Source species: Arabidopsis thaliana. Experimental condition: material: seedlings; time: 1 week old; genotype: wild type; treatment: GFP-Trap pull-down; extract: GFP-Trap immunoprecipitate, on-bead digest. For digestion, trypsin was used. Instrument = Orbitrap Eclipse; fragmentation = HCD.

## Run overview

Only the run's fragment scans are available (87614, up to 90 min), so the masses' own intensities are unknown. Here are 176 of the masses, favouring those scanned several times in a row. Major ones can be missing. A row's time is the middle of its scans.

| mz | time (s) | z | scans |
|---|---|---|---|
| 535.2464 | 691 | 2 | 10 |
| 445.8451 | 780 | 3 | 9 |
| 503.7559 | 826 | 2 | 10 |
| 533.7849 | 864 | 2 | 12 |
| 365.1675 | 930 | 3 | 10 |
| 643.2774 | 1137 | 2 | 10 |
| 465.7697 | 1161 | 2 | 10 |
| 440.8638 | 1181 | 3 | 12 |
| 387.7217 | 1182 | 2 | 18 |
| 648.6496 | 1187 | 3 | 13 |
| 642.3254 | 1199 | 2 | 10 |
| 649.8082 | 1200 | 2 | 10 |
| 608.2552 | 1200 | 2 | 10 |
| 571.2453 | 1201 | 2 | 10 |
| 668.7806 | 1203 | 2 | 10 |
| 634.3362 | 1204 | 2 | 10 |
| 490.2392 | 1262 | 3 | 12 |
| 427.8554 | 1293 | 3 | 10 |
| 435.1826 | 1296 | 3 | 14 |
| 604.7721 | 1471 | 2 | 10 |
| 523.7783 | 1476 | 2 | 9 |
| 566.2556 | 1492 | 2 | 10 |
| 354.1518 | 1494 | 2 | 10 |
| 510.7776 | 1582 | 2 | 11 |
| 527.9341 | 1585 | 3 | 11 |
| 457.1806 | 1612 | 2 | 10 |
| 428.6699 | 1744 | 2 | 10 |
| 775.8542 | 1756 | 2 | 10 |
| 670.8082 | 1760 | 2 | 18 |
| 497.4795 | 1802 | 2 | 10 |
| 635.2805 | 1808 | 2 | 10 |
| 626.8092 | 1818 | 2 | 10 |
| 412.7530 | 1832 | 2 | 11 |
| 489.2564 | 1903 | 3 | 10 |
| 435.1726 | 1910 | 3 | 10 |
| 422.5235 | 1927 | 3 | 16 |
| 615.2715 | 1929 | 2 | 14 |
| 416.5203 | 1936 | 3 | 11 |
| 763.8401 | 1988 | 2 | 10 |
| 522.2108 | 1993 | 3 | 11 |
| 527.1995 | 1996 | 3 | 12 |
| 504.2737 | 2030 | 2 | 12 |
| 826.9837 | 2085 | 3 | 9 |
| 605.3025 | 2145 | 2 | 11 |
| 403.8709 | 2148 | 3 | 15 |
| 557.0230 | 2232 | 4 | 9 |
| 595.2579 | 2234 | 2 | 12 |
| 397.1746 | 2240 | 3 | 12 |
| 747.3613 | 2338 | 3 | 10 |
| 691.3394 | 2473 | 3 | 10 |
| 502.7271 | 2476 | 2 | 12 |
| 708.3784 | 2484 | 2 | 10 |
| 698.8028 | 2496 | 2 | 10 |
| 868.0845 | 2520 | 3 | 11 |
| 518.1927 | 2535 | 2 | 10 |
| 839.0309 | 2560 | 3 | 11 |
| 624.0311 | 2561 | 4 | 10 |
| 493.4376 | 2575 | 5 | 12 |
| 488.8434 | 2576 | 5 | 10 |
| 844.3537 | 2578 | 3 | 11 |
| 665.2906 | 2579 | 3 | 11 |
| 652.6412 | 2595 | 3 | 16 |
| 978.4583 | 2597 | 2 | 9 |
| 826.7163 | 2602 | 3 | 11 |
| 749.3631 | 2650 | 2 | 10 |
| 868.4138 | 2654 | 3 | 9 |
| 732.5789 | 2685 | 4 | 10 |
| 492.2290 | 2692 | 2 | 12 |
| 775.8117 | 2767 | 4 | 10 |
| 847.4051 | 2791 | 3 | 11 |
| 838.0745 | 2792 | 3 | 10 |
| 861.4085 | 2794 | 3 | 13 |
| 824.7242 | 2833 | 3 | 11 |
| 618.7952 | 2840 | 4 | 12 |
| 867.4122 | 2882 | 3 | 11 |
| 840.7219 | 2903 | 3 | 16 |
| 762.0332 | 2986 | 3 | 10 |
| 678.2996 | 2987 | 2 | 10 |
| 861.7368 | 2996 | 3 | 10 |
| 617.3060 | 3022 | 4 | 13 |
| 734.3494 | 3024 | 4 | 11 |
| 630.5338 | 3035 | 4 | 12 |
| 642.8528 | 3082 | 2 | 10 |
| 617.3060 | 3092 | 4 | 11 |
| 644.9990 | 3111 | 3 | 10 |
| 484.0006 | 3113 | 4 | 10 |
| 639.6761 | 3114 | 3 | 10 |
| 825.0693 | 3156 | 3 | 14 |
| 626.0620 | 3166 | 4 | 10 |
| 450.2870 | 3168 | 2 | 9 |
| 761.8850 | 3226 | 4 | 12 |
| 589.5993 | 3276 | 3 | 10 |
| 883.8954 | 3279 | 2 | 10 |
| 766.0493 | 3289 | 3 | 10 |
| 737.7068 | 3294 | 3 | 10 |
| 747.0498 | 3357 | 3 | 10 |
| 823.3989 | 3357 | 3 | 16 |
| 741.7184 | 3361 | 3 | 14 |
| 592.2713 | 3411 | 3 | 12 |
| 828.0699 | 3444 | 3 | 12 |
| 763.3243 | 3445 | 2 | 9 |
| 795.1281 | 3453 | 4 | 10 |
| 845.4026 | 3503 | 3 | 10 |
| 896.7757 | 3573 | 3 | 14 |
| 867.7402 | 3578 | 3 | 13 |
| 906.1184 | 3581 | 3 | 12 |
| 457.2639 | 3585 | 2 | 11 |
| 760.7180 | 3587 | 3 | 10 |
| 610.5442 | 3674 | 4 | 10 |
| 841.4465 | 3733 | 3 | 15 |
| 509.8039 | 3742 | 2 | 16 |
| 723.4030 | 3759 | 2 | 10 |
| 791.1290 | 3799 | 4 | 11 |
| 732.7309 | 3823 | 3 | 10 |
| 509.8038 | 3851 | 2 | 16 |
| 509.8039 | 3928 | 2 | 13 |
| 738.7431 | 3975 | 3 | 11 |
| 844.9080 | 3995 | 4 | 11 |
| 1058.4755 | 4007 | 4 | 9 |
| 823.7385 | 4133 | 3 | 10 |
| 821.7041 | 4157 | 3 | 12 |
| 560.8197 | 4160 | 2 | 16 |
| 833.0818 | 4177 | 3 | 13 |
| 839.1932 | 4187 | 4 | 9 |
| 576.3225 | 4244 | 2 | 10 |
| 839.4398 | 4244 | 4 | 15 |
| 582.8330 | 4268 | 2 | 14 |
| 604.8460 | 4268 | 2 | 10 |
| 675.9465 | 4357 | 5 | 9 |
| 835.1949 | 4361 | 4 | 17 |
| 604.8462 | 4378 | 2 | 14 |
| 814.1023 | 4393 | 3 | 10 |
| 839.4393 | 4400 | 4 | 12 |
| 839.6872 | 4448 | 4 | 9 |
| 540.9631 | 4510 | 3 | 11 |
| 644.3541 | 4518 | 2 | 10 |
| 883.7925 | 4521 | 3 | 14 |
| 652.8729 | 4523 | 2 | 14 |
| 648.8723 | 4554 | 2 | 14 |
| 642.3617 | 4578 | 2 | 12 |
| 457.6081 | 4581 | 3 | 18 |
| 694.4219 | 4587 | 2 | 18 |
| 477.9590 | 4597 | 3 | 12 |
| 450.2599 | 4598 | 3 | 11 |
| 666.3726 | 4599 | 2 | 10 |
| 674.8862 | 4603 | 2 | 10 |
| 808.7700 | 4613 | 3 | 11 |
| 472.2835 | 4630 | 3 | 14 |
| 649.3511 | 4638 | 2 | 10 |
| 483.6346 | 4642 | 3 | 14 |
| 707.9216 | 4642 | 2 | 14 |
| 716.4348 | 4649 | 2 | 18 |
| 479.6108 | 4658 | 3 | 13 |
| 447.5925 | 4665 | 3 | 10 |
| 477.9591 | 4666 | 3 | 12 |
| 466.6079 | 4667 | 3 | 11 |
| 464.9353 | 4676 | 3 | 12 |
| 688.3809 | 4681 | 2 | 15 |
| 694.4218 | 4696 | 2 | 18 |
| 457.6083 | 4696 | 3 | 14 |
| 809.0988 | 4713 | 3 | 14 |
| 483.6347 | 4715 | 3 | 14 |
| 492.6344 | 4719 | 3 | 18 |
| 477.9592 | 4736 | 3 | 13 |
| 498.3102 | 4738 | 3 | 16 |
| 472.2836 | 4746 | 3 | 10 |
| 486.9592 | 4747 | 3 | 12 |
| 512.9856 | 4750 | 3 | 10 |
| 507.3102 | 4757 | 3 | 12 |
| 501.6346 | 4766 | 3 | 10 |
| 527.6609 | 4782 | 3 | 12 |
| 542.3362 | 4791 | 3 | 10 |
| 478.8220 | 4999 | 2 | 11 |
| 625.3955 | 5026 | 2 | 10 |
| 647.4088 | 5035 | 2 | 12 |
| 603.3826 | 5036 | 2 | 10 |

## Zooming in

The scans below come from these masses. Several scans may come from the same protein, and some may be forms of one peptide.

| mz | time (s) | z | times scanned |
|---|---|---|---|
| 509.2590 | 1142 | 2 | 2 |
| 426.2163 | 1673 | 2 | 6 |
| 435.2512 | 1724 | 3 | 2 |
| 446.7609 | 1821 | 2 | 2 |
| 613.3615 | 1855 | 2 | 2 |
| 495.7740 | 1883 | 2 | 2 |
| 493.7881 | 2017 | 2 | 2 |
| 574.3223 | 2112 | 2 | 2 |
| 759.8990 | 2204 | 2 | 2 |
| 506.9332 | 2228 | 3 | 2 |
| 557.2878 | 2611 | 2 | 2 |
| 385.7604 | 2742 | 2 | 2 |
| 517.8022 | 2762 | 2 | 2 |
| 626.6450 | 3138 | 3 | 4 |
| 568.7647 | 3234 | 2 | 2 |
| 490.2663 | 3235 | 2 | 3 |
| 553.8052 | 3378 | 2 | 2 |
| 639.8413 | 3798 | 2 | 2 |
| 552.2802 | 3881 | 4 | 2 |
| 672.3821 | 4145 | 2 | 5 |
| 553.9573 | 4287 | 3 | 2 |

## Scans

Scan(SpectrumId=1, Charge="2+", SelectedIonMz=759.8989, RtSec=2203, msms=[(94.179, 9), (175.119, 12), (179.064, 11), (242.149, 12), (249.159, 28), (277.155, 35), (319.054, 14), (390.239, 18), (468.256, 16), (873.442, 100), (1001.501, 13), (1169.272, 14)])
Assigned peaks: y1 +R at 175.119, y8 at 873.442, y9 +Q at 1001.501, b2 +IY at 277.155, b3 +L at 390.239, a2 at 249.159, int. LQ at 242.149
Suggested sequence: IYLQQPSGESQLR (confidence 90%)
Protein: Classical AGP protein (At5g11680, Q9LYG2)

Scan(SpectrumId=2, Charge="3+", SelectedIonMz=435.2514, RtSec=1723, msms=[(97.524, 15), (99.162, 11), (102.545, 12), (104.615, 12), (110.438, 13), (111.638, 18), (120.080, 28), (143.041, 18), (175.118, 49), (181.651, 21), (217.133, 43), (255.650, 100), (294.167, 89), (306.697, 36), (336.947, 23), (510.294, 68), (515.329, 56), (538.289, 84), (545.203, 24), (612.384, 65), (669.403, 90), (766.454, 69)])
Assigned peaks: y1 +R at 175.118, y5 at 515.329, y6 +P at 612.384, y6 2+ at 306.697, y7 +G at 669.403, y8 +P at 766.454, b2 +RH at 294.167, b4 +PF at 538.289, a4 at 510.294, F immonium at 120.080
Suggested sequence: RHPFPGPGLAVR (confidence 99%)
Protein: GMP synthase [glutamine-hydrolyzing] (At1g63660, Q9CAD1)

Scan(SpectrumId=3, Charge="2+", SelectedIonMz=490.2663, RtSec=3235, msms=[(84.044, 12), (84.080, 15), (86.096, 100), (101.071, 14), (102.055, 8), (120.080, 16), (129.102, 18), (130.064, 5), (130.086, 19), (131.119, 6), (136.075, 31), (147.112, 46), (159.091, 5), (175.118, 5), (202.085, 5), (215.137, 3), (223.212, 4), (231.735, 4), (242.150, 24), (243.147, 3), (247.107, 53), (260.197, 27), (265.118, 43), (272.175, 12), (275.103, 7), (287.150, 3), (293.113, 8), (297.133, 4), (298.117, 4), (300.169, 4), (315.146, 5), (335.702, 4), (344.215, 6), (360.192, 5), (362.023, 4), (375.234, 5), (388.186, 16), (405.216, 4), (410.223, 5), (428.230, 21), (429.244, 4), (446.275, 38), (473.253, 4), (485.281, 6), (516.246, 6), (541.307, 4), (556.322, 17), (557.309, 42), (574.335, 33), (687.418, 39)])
Assigned peaks: y1 +K at 147.112, y2 +L at 260.197, y3 +W at 446.275, y4 +Q at 574.335, y5 +L at 687.418, y5 2+ at 344.215, b2 +EY at 293.113, y1-H2O at 129.102, y1-NH3 at 130.086, y4-H2O at 556.322, y4-NH3 at 557.309, y5-NH3 2+ at 335.702, b2-H2O at 275.103, b3-H2O at 388.186, b4-H2O at 516.246, a1 at 102.055, a2 at 265.118, int. LQ at 242.150, int. WL-CO at 272.175, int. QW-CO at 287.150, int. WL at 300.169, int. QW at 315.146, int. YLQ at 405.216, int. LQW at 428.230, E-H2O immonium at 84.044, K-NH3 immonium at 84.080, L/I immonium at 86.096, Q immonium at 101.071, Y immonium at 136.075, W immonium at 159.091
Suggested sequence: EYLQWLK (confidence 90%)
Protein: At5g02050 (At5g02050, Q9LZM6)

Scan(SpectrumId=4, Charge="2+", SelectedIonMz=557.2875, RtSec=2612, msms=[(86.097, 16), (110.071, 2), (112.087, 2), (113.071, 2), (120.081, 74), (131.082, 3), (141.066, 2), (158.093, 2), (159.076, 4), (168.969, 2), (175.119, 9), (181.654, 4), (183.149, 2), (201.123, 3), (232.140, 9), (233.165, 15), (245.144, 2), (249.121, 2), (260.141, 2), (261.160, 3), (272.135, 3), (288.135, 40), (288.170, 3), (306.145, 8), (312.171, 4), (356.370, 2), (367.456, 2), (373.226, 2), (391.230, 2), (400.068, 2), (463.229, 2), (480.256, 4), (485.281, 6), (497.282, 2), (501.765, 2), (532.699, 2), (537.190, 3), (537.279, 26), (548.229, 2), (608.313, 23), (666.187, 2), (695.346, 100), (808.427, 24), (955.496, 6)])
Assigned peaks: y1 +R at 175.119, y4 +GFT at 480.256, y5 +G at 537.279, y6 +A at 608.313, y7 +S at 695.346, y8 +I at 808.427, y9 +F at 955.496, b2 +GT at 159.076, b3 +F at 306.145, y1-NH3 at 158.093, y4-NH3 at 463.229, y5-H2O 2+ at 260.141, b2-H2O at 141.066, b3-H2O at 288.135, a2 at 131.082, int. IS at 201.123, int. FI-CO at 233.165, int. TF at 249.121, int. FI at 261.160, L/I immonium at 86.097, R-NH3 immonium at 112.087, F immonium at 120.081
Suggested sequence: GTFISAGGFTR (confidence 99%)
Protein: 12-oxophytodienoate reductase 1 (OPR1, Q8LAH7) (or a close relative)

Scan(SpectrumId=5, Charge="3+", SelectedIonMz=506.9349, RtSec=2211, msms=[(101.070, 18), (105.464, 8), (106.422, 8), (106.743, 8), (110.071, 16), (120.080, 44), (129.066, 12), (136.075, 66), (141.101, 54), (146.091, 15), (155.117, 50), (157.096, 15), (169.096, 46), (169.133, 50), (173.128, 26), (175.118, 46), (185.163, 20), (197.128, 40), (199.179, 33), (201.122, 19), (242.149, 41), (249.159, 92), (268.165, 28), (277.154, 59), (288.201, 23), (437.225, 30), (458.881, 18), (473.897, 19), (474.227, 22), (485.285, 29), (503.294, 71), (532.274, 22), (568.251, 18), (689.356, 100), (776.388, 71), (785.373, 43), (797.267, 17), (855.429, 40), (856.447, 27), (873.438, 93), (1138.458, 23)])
The same neutral mass as scan 1, in a different charge state and at about the same time. Recurring here: scan 1's b2, y1 and y8.
Assigned peaks: y1 +R at 175.118, y2 +L at 288.201, y4 +SQ at 503.294, y6 +GE at 689.356, y7 +S at 776.388, y8 +P at 873.438, y8 2+ at 437.225, b2 +IY at 277.154, y4-H2O at 485.285, y8-H2O at 855.429, a2 at 249.159, int. LQ at 242.149, Q immonium at 101.070, Y immonium at 136.075
Suggested sequence: IYLQQPSGESQLR (confidence 99%)
Protein: Classical AGP protein (At5g11680, Q9LYG2)

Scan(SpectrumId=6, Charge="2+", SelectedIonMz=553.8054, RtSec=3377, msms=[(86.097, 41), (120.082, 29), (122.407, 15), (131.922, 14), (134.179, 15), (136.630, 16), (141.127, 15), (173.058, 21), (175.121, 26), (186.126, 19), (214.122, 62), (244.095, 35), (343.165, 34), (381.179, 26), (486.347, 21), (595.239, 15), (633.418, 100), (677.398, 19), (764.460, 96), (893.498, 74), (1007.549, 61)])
Assigned peaks: y1 +R at 175.121, y4 +VLV at 486.347, y5 +F at 633.418, y6 +M at 764.460, y7 +E at 893.498, y8 +N at 1007.549, b2 +VN at 214.122, b3 +E at 343.165, a2 at 186.126, int. NE at 244.095, L/I immonium at 86.097, F immonium at 120.082
Suggested sequence: VNEMFVLVR (confidence 99%)
Protein: Classical AGP protein (At5g11680, Q9LYG2)

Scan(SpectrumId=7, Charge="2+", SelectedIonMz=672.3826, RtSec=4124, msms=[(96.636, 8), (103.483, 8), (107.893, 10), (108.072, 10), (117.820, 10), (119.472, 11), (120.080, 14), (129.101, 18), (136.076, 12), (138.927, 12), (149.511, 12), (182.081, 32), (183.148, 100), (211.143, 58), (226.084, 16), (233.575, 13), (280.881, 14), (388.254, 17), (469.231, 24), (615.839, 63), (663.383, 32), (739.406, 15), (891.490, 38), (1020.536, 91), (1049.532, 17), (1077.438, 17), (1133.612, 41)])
Assigned peaks: y3 +QLK at 388.254, y5 +FQ at 663.383, y7 +EV at 891.490, y8 +E at 1020.536, y9 +I at 1133.612, y10 2+ +P at 615.839, b2 +IP at 211.143, y1-H2O at 129.101, a2 at 183.148, int. PIEE at 469.231, F immonium at 120.080
Suggested sequence: IPIEEVFQQLK (confidence 99%)
Protein: ATPase 2, plasma membrane-type (AHA2, P19456) (or a close relative)

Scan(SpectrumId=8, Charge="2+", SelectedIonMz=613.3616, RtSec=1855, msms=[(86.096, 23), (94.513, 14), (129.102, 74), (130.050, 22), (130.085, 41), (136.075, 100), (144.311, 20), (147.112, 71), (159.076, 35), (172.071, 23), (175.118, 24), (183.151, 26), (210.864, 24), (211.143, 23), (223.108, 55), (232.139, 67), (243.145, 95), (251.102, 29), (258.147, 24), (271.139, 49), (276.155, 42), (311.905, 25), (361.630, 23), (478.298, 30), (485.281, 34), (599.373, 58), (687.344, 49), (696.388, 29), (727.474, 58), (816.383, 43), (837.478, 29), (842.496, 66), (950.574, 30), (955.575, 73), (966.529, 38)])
Assigned peaks: y1 +K at 147.112, y2 +E at 276.155, y5 +PII at 599.373, y6 +K at 727.474, y7 +D at 842.496, y8 +L at 955.575, y8 2+ at 478.298, b3 +GGG at 172.071, b4 +V at 271.139, b9 at 837.478, b10 +I at 950.574, y1-H2O at 129.102, y1-NH3 at 130.085, y2-H2O at 258.147, a4 at 243.145, int. PI at 211.143, L/I immonium at 86.096
Suggested sequence: GGGVLDKPIIEK (confidence 99%)
Protein: ATP-dependent Clp protease adapter protein CLPS1, chloroplastic (CPLS1, Q9SX29)

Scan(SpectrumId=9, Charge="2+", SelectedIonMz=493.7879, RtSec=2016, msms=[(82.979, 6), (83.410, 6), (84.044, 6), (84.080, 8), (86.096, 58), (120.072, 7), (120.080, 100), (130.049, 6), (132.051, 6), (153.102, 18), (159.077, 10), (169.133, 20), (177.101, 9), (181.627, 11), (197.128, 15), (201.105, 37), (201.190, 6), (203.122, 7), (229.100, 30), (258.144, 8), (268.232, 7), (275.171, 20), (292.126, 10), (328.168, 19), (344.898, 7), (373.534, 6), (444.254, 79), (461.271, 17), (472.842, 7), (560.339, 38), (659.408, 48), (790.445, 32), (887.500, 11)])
Assigned peaks: y2 +QK at 275.171, y4 +SV at 461.271, y5 +V at 560.339, y6 +V at 659.408, y7 +M at 790.445, y8 +P at 887.500, y8 2+ at 444.254, b2 +VP at 197.128, b3 +M at 328.168, y2-NH3 at 258.144, a2 at 169.133, int. PM-CO at 201.105, int. PM at 229.100, Q-NH3 immonium at 84.044, K-NH3 immonium at 84.080
Suggested sequence: VPMVVSVQK (confidence 99%)
Protein: At5g02050 (At5g02050, Q9LZM6)

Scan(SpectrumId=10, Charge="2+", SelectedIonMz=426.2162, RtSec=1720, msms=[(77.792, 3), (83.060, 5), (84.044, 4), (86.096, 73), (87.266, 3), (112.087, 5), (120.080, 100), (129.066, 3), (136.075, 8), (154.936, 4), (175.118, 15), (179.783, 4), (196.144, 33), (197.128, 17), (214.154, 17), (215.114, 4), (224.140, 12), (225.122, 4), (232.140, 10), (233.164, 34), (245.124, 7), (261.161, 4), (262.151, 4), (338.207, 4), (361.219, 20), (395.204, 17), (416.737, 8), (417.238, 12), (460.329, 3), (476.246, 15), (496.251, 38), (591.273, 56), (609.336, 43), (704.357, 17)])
Assigned peaks: y1 +R at 175.118, y2 +S at 262.151, y3 +V at 361.219, y4 +D at 476.246, y5 +D at 591.273, y6 +L at 704.357, b2 +FL at 261.161, y2-NH3 at 245.124, a2 at 233.164, L/I immonium at 86.096, R-NH3 immonium at 112.087, F immonium at 120.080
Suggested sequence: FLDDVSR (confidence 99%)
Protein: GMP synthase [glutamine-hydrolyzing] (At1g63660, Q9CAD1)

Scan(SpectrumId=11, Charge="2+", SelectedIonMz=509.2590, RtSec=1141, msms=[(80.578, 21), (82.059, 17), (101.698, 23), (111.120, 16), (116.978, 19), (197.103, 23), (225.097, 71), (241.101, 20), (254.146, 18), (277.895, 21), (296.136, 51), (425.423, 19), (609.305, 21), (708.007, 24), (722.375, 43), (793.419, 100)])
Assigned peaks: y6 at 722.375, y7 +A at 793.419, b2 +SH at 225.097, b3 +A at 296.136, b6 +IEA at 609.305, a2 at 197.103
Suggested sequence: SHAIEAFSR (confidence 90%)
Protein: T-complex protein 1 subunit beta (CCT2, Q940P8)

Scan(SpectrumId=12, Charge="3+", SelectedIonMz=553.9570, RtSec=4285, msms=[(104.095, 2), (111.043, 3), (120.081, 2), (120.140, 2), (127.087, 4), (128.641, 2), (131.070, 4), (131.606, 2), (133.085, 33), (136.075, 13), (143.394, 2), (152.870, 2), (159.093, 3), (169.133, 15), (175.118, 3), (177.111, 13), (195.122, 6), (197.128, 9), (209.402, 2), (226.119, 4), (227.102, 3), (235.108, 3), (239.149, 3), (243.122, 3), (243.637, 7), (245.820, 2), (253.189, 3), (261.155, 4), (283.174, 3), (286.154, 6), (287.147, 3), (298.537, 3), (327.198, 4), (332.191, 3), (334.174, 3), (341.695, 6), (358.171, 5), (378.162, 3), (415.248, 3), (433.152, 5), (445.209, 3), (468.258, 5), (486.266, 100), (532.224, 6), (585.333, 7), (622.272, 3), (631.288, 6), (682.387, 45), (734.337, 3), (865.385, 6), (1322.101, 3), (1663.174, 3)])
Assigned peaks: y3 +GGK at 261.155, y4 +A at 332.191, y6 +PG at 486.266, y6 2+ at 243.637, y7 +V at 585.333, y8 +P at 682.387, y8 2+ at 341.695, b2 +VW at 286.154, b4 +MD at 532.224, b5 +V at 631.288, b7 +YA at 865.385, int. PV-CO at 169.133, int. PV at 197.128, int. PGA at 226.119, int. YA at 235.108, int. VYA at 334.174, int. DVY at 378.162, int. WMD at 433.152, Y immonium at 136.075, W immonium at 159.093
Suggested sequence: VWMDVYALPVPGAGGK (confidence 99%)
Protein: 3-isopropylmalate dehydratase large subunit, chloroplastic (IIL1, Q94AR8)

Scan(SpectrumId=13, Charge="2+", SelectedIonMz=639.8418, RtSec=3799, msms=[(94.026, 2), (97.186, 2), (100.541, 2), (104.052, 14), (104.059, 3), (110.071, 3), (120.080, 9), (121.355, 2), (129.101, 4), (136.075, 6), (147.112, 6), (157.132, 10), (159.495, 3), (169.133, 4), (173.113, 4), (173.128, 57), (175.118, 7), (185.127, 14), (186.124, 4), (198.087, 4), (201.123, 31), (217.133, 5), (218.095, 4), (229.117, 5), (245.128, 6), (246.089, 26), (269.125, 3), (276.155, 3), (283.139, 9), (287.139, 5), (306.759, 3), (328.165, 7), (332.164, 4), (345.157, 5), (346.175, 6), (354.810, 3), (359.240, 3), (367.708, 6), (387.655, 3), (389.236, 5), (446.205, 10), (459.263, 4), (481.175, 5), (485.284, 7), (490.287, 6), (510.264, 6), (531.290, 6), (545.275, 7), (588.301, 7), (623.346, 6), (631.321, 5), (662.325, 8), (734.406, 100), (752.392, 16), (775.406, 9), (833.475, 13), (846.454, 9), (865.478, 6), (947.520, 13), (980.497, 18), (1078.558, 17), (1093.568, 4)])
Assigned peaks: y1 +K at 147.112, y2 +E at 276.155, y3 +L at 389.236, y4 +T at 490.287, y6 +PF at 734.406, y6 2+ at 367.708, y7 +V at 833.475, y8 +N at 947.520, y9 +M at 1078.558, b2 +SL at 201.123, b3 +M at 332.164, b4 +N at 446.205, b5 +V at 545.275, y1-H2O at 129.101, a2 at 173.128, p-NH3 2+ at 631.321, int. PF-CO at 217.133, int. MN-CO at 218.095, int. PF at 245.128, int. MN at 246.089, int. PFT-H2O at 328.165, int. MNV at 345.157, int. PFT at 346.175, int. PFTLE at 588.301, M immonium at 104.052, F immonium at 120.080
Suggested sequence: SLMNVPFTLEK (confidence 99%)
Protein: Phosphoserine aminotransferase 1, chloroplastic (PSAT1, Q96255) (or a close relative)
Probably co-isolated: LALDLEIATYR, charge 2, m/z 639.36; its peaks: y1 at 175.118, b2 at 185.127, y4 at 510.264, y5 at 623.346, y6 at 752.392, y7 at 865.478, y8 at 980.497

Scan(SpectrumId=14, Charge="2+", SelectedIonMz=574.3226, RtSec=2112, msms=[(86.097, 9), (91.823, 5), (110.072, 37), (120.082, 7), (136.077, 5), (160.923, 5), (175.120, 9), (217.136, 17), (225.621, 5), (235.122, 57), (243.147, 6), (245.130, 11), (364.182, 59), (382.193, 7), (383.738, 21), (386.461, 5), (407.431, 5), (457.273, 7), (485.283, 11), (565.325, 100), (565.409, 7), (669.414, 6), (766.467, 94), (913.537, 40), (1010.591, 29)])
Compared with scan 2, this peptide measures about 156.10 Da lighter. Shared peaks include scan 2's y1, y7 and y8. Moved by the same mass: that scan's b4 to 382.193 (b3 here).
Assigned peaks: y1 +R at 175.120, y7 at 669.414, y8 +P at 766.467, y8 2+ at 383.738, y9 +F at 913.537, y9 2+ at 457.273, y10 +P at 1010.591, b2 +HP at 235.122, b3 +F at 382.193, b3-H2O at 364.182, p-H2O 2+ at 565.325, int. PF-CO at 217.136, int. PF at 245.130, L/I immonium at 86.097, H immonium at 110.072, F immonium at 120.082
Suggested sequence: HPFPGPGLAVR (confidence 99%)
Protein: GMP synthase [glutamine-hydrolyzing] (At1g63660, Q9CAD1)

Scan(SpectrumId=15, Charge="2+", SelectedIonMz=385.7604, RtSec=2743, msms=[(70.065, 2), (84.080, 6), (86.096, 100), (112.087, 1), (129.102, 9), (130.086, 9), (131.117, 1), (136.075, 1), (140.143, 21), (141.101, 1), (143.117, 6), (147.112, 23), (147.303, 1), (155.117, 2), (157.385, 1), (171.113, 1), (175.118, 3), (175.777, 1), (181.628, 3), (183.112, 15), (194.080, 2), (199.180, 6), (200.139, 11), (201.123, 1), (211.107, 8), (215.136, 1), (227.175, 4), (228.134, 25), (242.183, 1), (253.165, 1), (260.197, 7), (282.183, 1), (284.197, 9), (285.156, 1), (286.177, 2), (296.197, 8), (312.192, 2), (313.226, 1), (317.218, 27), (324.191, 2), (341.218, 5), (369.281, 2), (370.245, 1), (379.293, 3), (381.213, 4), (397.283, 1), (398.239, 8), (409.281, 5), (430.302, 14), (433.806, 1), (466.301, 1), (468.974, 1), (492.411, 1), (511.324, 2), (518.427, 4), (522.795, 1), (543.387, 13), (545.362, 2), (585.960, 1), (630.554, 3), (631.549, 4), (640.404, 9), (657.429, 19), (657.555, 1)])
Assigned peaks: y1 +K at 147.112, y2 +I at 260.197, y3 +G at 317.218, y4 +I at 430.302, y5 +L at 543.387, y6 +N at 657.429, b2 +LN at 228.134, b3 +L at 341.218, b5 +IG at 511.324, y1-H2O at 129.102, y1-NH3 at 130.086, y6-NH3 at 640.404, b2-NH3 at 211.107, b3-NH3 at 324.191, a2 at 200.139, a3 at 313.226, int. IG-CO at 143.117, int. IG at 171.113, int. LI-CO at 199.180, int. LI at 227.175, int. LIG at 284.197, int. LIGI at 397.283, int. NLIG at 398.239, K-NH3 immonium at 84.080, L/I immonium at 86.096
Suggested sequence: LNLIGIK (confidence 99%)
Protein: T-complex protein 1 subunit eta (CCT7, Q9SF16)

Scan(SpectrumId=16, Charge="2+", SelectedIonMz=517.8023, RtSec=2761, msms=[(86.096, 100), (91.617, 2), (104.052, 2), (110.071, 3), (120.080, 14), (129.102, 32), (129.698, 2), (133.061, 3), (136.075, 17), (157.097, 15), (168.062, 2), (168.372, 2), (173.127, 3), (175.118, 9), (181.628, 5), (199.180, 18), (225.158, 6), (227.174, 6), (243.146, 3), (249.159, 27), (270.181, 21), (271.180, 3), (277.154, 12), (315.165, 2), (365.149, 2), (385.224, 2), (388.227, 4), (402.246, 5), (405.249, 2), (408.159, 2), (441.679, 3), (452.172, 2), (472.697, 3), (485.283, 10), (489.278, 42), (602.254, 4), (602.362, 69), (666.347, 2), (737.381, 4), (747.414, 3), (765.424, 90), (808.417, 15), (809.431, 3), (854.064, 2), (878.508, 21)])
Assigned peaks: y1 +R at 175.118, y3 +NI at 402.246, y4 +S at 489.278, y5 +L at 602.362, y6 +Y at 765.424, y7 +I at 878.508, b2 +GV at 157.097, b3 +I at 270.181, a2 at 129.102, int. IY-CO at 249.159, int. IY at 277.154, int. LSN at 315.165, L/I immonium at 86.096, Y immonium at 136.075
Suggested sequence: GVIYLSNIR (confidence 99%)
Protein: Classical AGP protein (At5g11680, Q9LYG2)

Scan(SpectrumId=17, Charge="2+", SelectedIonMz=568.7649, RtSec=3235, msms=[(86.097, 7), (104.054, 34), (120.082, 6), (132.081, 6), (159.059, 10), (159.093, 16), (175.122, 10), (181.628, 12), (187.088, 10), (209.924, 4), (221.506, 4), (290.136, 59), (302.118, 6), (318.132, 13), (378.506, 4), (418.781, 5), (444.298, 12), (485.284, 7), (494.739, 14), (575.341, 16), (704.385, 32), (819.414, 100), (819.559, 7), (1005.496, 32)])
Assigned peaks: y1 +R at 175.122, y4 +GLV at 444.298, y5 +M at 575.341, y6 +E at 704.385, y7 +D at 819.414, y8 +W at 1005.496, b2 +MW at 318.132, y8-NH3 2+ at 494.739, a2 at 290.136, int. WD at 302.118, L/I immonium at 86.097, M immonium at 104.054, W immonium at 159.093
Suggested sequence: MWDEMGLVR (confidence 99%)
Protein: Developmentally-regulated G-protein 1 (DRG1, Q9LQK0) (or a close relative)

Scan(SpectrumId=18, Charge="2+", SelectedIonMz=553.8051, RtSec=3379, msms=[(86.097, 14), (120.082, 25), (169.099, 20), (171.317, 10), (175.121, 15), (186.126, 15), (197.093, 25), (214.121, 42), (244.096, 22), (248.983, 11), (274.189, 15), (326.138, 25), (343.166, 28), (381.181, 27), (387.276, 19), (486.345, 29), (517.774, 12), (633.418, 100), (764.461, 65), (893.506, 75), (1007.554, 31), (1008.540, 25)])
Same precursor as scan 6 and at about the same time. Shared peaks include that scan's b2, b3, y1, y4, y5, y6, y7 and y8.
Assigned peaks: y1 +R at 175.121, y2 +V at 274.189, y3 +L at 387.276, y4 +V at 486.345, y5 +F at 633.418, y6 +M at 764.461, y7 +E at 893.506, y8 +N at 1007.554, b2 +VN at 214.121, b3 +E at 343.166, b2-NH3 at 197.093, b3-NH3 at 326.138, a2 at 186.126, int. NE at 244.096, L/I immonium at 86.097, F immonium at 120.082
Suggested sequence: VNEMFVLVR (confidence 99%)
Protein: Classical AGP protein (At5g11680, Q9LYG2)

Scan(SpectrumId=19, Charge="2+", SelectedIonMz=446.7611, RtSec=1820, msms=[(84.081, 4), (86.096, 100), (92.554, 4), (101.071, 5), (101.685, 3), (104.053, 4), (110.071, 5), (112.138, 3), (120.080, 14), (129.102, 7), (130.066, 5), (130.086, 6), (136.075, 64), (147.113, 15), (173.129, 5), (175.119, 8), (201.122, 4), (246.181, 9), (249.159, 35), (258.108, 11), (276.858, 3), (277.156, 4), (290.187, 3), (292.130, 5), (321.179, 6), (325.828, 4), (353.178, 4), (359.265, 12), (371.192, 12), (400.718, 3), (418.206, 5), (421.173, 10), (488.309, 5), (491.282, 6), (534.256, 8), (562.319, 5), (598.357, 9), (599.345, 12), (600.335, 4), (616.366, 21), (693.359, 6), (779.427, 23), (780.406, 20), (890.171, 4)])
Assigned peaks: y1 +K at 147.113, y2 +V at 246.181, y3 +L at 359.265, y4 +E at 488.309, y5 +Q at 616.366, y6 +Y at 779.427, b2 +LY at 277.156, b4 +QE at 534.256, y1-H2O at 129.102, y1-NH3 at 130.086, y5-H2O at 598.357, y5-NH3 at 599.345, a2 at 249.159, int. QE at 258.108, int. YQ at 292.130, int. QEL at 371.192, int. YQE at 421.173, K-NH3 immonium at 84.081, L/I immonium at 86.096, Q immonium at 101.071, Y immonium at 136.075
Suggested sequence: LYQELVK (confidence 99%)
Protein: Uncharacterized protein (At3g53560, A0A384KTJ9)

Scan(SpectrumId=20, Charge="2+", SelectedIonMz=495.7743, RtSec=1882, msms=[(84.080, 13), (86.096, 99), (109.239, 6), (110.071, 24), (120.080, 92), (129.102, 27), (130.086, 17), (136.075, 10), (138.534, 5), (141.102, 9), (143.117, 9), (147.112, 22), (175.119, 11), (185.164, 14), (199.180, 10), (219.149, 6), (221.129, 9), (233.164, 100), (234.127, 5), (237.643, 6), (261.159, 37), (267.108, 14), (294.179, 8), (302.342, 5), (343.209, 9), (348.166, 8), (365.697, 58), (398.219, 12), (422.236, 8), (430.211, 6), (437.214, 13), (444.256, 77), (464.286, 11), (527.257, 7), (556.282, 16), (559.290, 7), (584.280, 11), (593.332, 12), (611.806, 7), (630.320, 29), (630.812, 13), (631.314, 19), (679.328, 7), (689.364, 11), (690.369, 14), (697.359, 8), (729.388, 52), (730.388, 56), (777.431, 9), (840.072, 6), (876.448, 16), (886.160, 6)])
Assigned peaks: y1 +K at 147.112, y2 +F at 294.179, y4 +VA at 464.286, y5 +E at 593.332, y6 +H at 730.388, y6 2+ at 365.697, y7 2+ +I at 422.236, b2 +FI at 261.159, b3 +H at 398.219, b4 +E at 527.257, b6 +VA at 697.359, y1-H2O at 129.102, y1-NH3 at 130.086, a2 at 233.164, int. HE at 267.108, int. HEVA at 437.214, K-NH3 immonium at 84.080, L/I immonium at 86.096, H immonium at 110.071, F immonium at 120.080
Suggested sequence: FIHEVAFK (confidence 99%)
Protein: hypothetical protein (AT9943_LOCUS18922, A0A7G2FBZ1)

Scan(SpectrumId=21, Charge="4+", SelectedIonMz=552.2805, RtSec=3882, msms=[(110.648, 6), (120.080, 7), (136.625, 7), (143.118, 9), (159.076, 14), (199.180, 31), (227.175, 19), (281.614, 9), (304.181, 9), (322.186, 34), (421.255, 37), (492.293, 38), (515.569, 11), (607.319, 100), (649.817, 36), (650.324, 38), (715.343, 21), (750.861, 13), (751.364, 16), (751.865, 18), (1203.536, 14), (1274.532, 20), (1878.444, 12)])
Assigned peaks: y2 +FR at 322.186, y3 +V at 421.255, y4 +A at 492.293, y5 +D at 607.319, b2 +IL at 227.175, b11 2+ at 649.817, b12 2+ +M at 715.343, b13 2+ +A at 750.861, a2 at 199.180, F immonium at 120.080, b11 2+ 13C at 650.324, b13 2+ 13C at 751.364, b13 2+ 13C2 at 751.865
Suggested sequence: ILSQDKEHFAEMAVDAVFR (confidence 90%)
Protein: T-complex protein 1 subunit beta (CCT2, Q940P8)

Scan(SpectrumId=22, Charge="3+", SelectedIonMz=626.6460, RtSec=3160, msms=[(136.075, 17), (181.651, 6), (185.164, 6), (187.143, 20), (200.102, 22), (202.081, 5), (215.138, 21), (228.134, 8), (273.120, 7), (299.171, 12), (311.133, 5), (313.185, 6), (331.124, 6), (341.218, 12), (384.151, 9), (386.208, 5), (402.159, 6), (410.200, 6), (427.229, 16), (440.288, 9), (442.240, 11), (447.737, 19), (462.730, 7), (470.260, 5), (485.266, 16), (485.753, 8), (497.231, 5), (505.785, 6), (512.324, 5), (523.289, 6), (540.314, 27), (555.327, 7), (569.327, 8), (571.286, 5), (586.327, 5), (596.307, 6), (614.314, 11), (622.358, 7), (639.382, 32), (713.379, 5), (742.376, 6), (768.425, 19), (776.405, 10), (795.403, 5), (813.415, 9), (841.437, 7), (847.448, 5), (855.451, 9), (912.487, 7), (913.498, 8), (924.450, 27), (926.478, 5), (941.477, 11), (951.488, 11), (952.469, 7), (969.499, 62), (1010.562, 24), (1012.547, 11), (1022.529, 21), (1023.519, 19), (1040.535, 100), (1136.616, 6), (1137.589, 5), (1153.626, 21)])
Assigned peaks: y4 at 442.240, y5 +L at 555.327, y9 at 913.498, y10 +P at 1010.562, y10 2+ at 505.785, Y immonium at 136.075
Suggested sequence: LGMGTNMYPSSALLGTHK (confidence 60%)
Protein: ATPase 2, plasma membrane-type (AHA2, P19456), if the peptide is right

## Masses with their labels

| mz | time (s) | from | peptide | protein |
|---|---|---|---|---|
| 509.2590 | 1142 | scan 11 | SHAIEAFSR | CCT2 |
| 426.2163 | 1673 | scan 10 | FLDDVSR | GMP synthase [glutamine-hydrolyzing] (Q9CAD1) |
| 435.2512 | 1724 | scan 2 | RHPFPGPGLAVR | GMP synthase [glutamine-hydrolyzing] (Q9CAD1) |
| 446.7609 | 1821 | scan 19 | LYQELVK | Uncharacterized protein (A0A384KTJ9) |
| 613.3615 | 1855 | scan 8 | GGGVLDKPIIEK | CPLS1 |
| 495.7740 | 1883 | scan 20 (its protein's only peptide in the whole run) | FIHEVAFK | hypothetical protein (A0A7G2FBZ1) (rests on one peptide) |
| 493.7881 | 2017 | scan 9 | VPMVVSVQK | At5g02050 (Q9LZM6) |
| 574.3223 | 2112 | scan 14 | HPFPGPGLAVR | GMP synthase [glutamine-hydrolyzing] (Q9CAD1) |
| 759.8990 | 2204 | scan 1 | IYLQQPSGESQLR | Classical AGP protein (Q9LYG2) |
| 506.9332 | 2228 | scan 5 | IYLQQPSGESQLR | Classical AGP protein (Q9LYG2) |
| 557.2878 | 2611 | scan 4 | GTFISAGGFTR | OPR1 (or a close relative) |
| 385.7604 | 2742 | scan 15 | LNLIGIK | CCT7 |
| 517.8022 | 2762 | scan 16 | GVIYLSNIR | Classical AGP protein (Q9LYG2) |
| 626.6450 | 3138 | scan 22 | LGMGTNMYPSSALLGTHK (uncertain) | AHA2, if the peptide is right |
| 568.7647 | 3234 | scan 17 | MWDEMGLVR | DRG1 (or a close relative) |
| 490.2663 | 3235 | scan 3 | EYLQWLK | At5g02050 (Q9LZM6) |
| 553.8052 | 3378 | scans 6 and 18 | VNEMFVLVR | Classical AGP protein (Q9LYG2) |
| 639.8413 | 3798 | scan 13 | SLMNVPFTLEK | PSAT1 (or a close relative) |
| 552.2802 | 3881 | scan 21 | ILSQDKEHFAEMAVDAVFR | CCT2 |
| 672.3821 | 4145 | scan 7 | IPIEEVFQQLK | AHA2 (or a close relative) |
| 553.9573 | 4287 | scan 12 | VWMDVYALPVPGAGGK | IIL1 |

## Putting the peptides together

- Scans 1, 5, 6, 16 and 18: 3 peptides of Classical AGP protein (At5g11680, Q9LYG2). These scans cover residues 17-25, 47-55 and 184-196 of its 207 residues.
- Scans 2, 10 and 14: 3 peptides of GMP synthase [glutamine-hydrolyzing] (At1g63660, Q9CAD1). These scans cover residues 408-419 and 501-507 of its 534 residues.
- Scans 3 and 9: 2 peptides of At5g02050 (At5g02050, Q9LZM6). These scans cover residues 165-173 and 253-259 of its 267 residues.
- Scans 11 and 21: 2 peptides of T-complex protein 1 subunit beta (CCT2, Q940P8). These scans cover residues 166-184 and 428-436 of its 527 residues.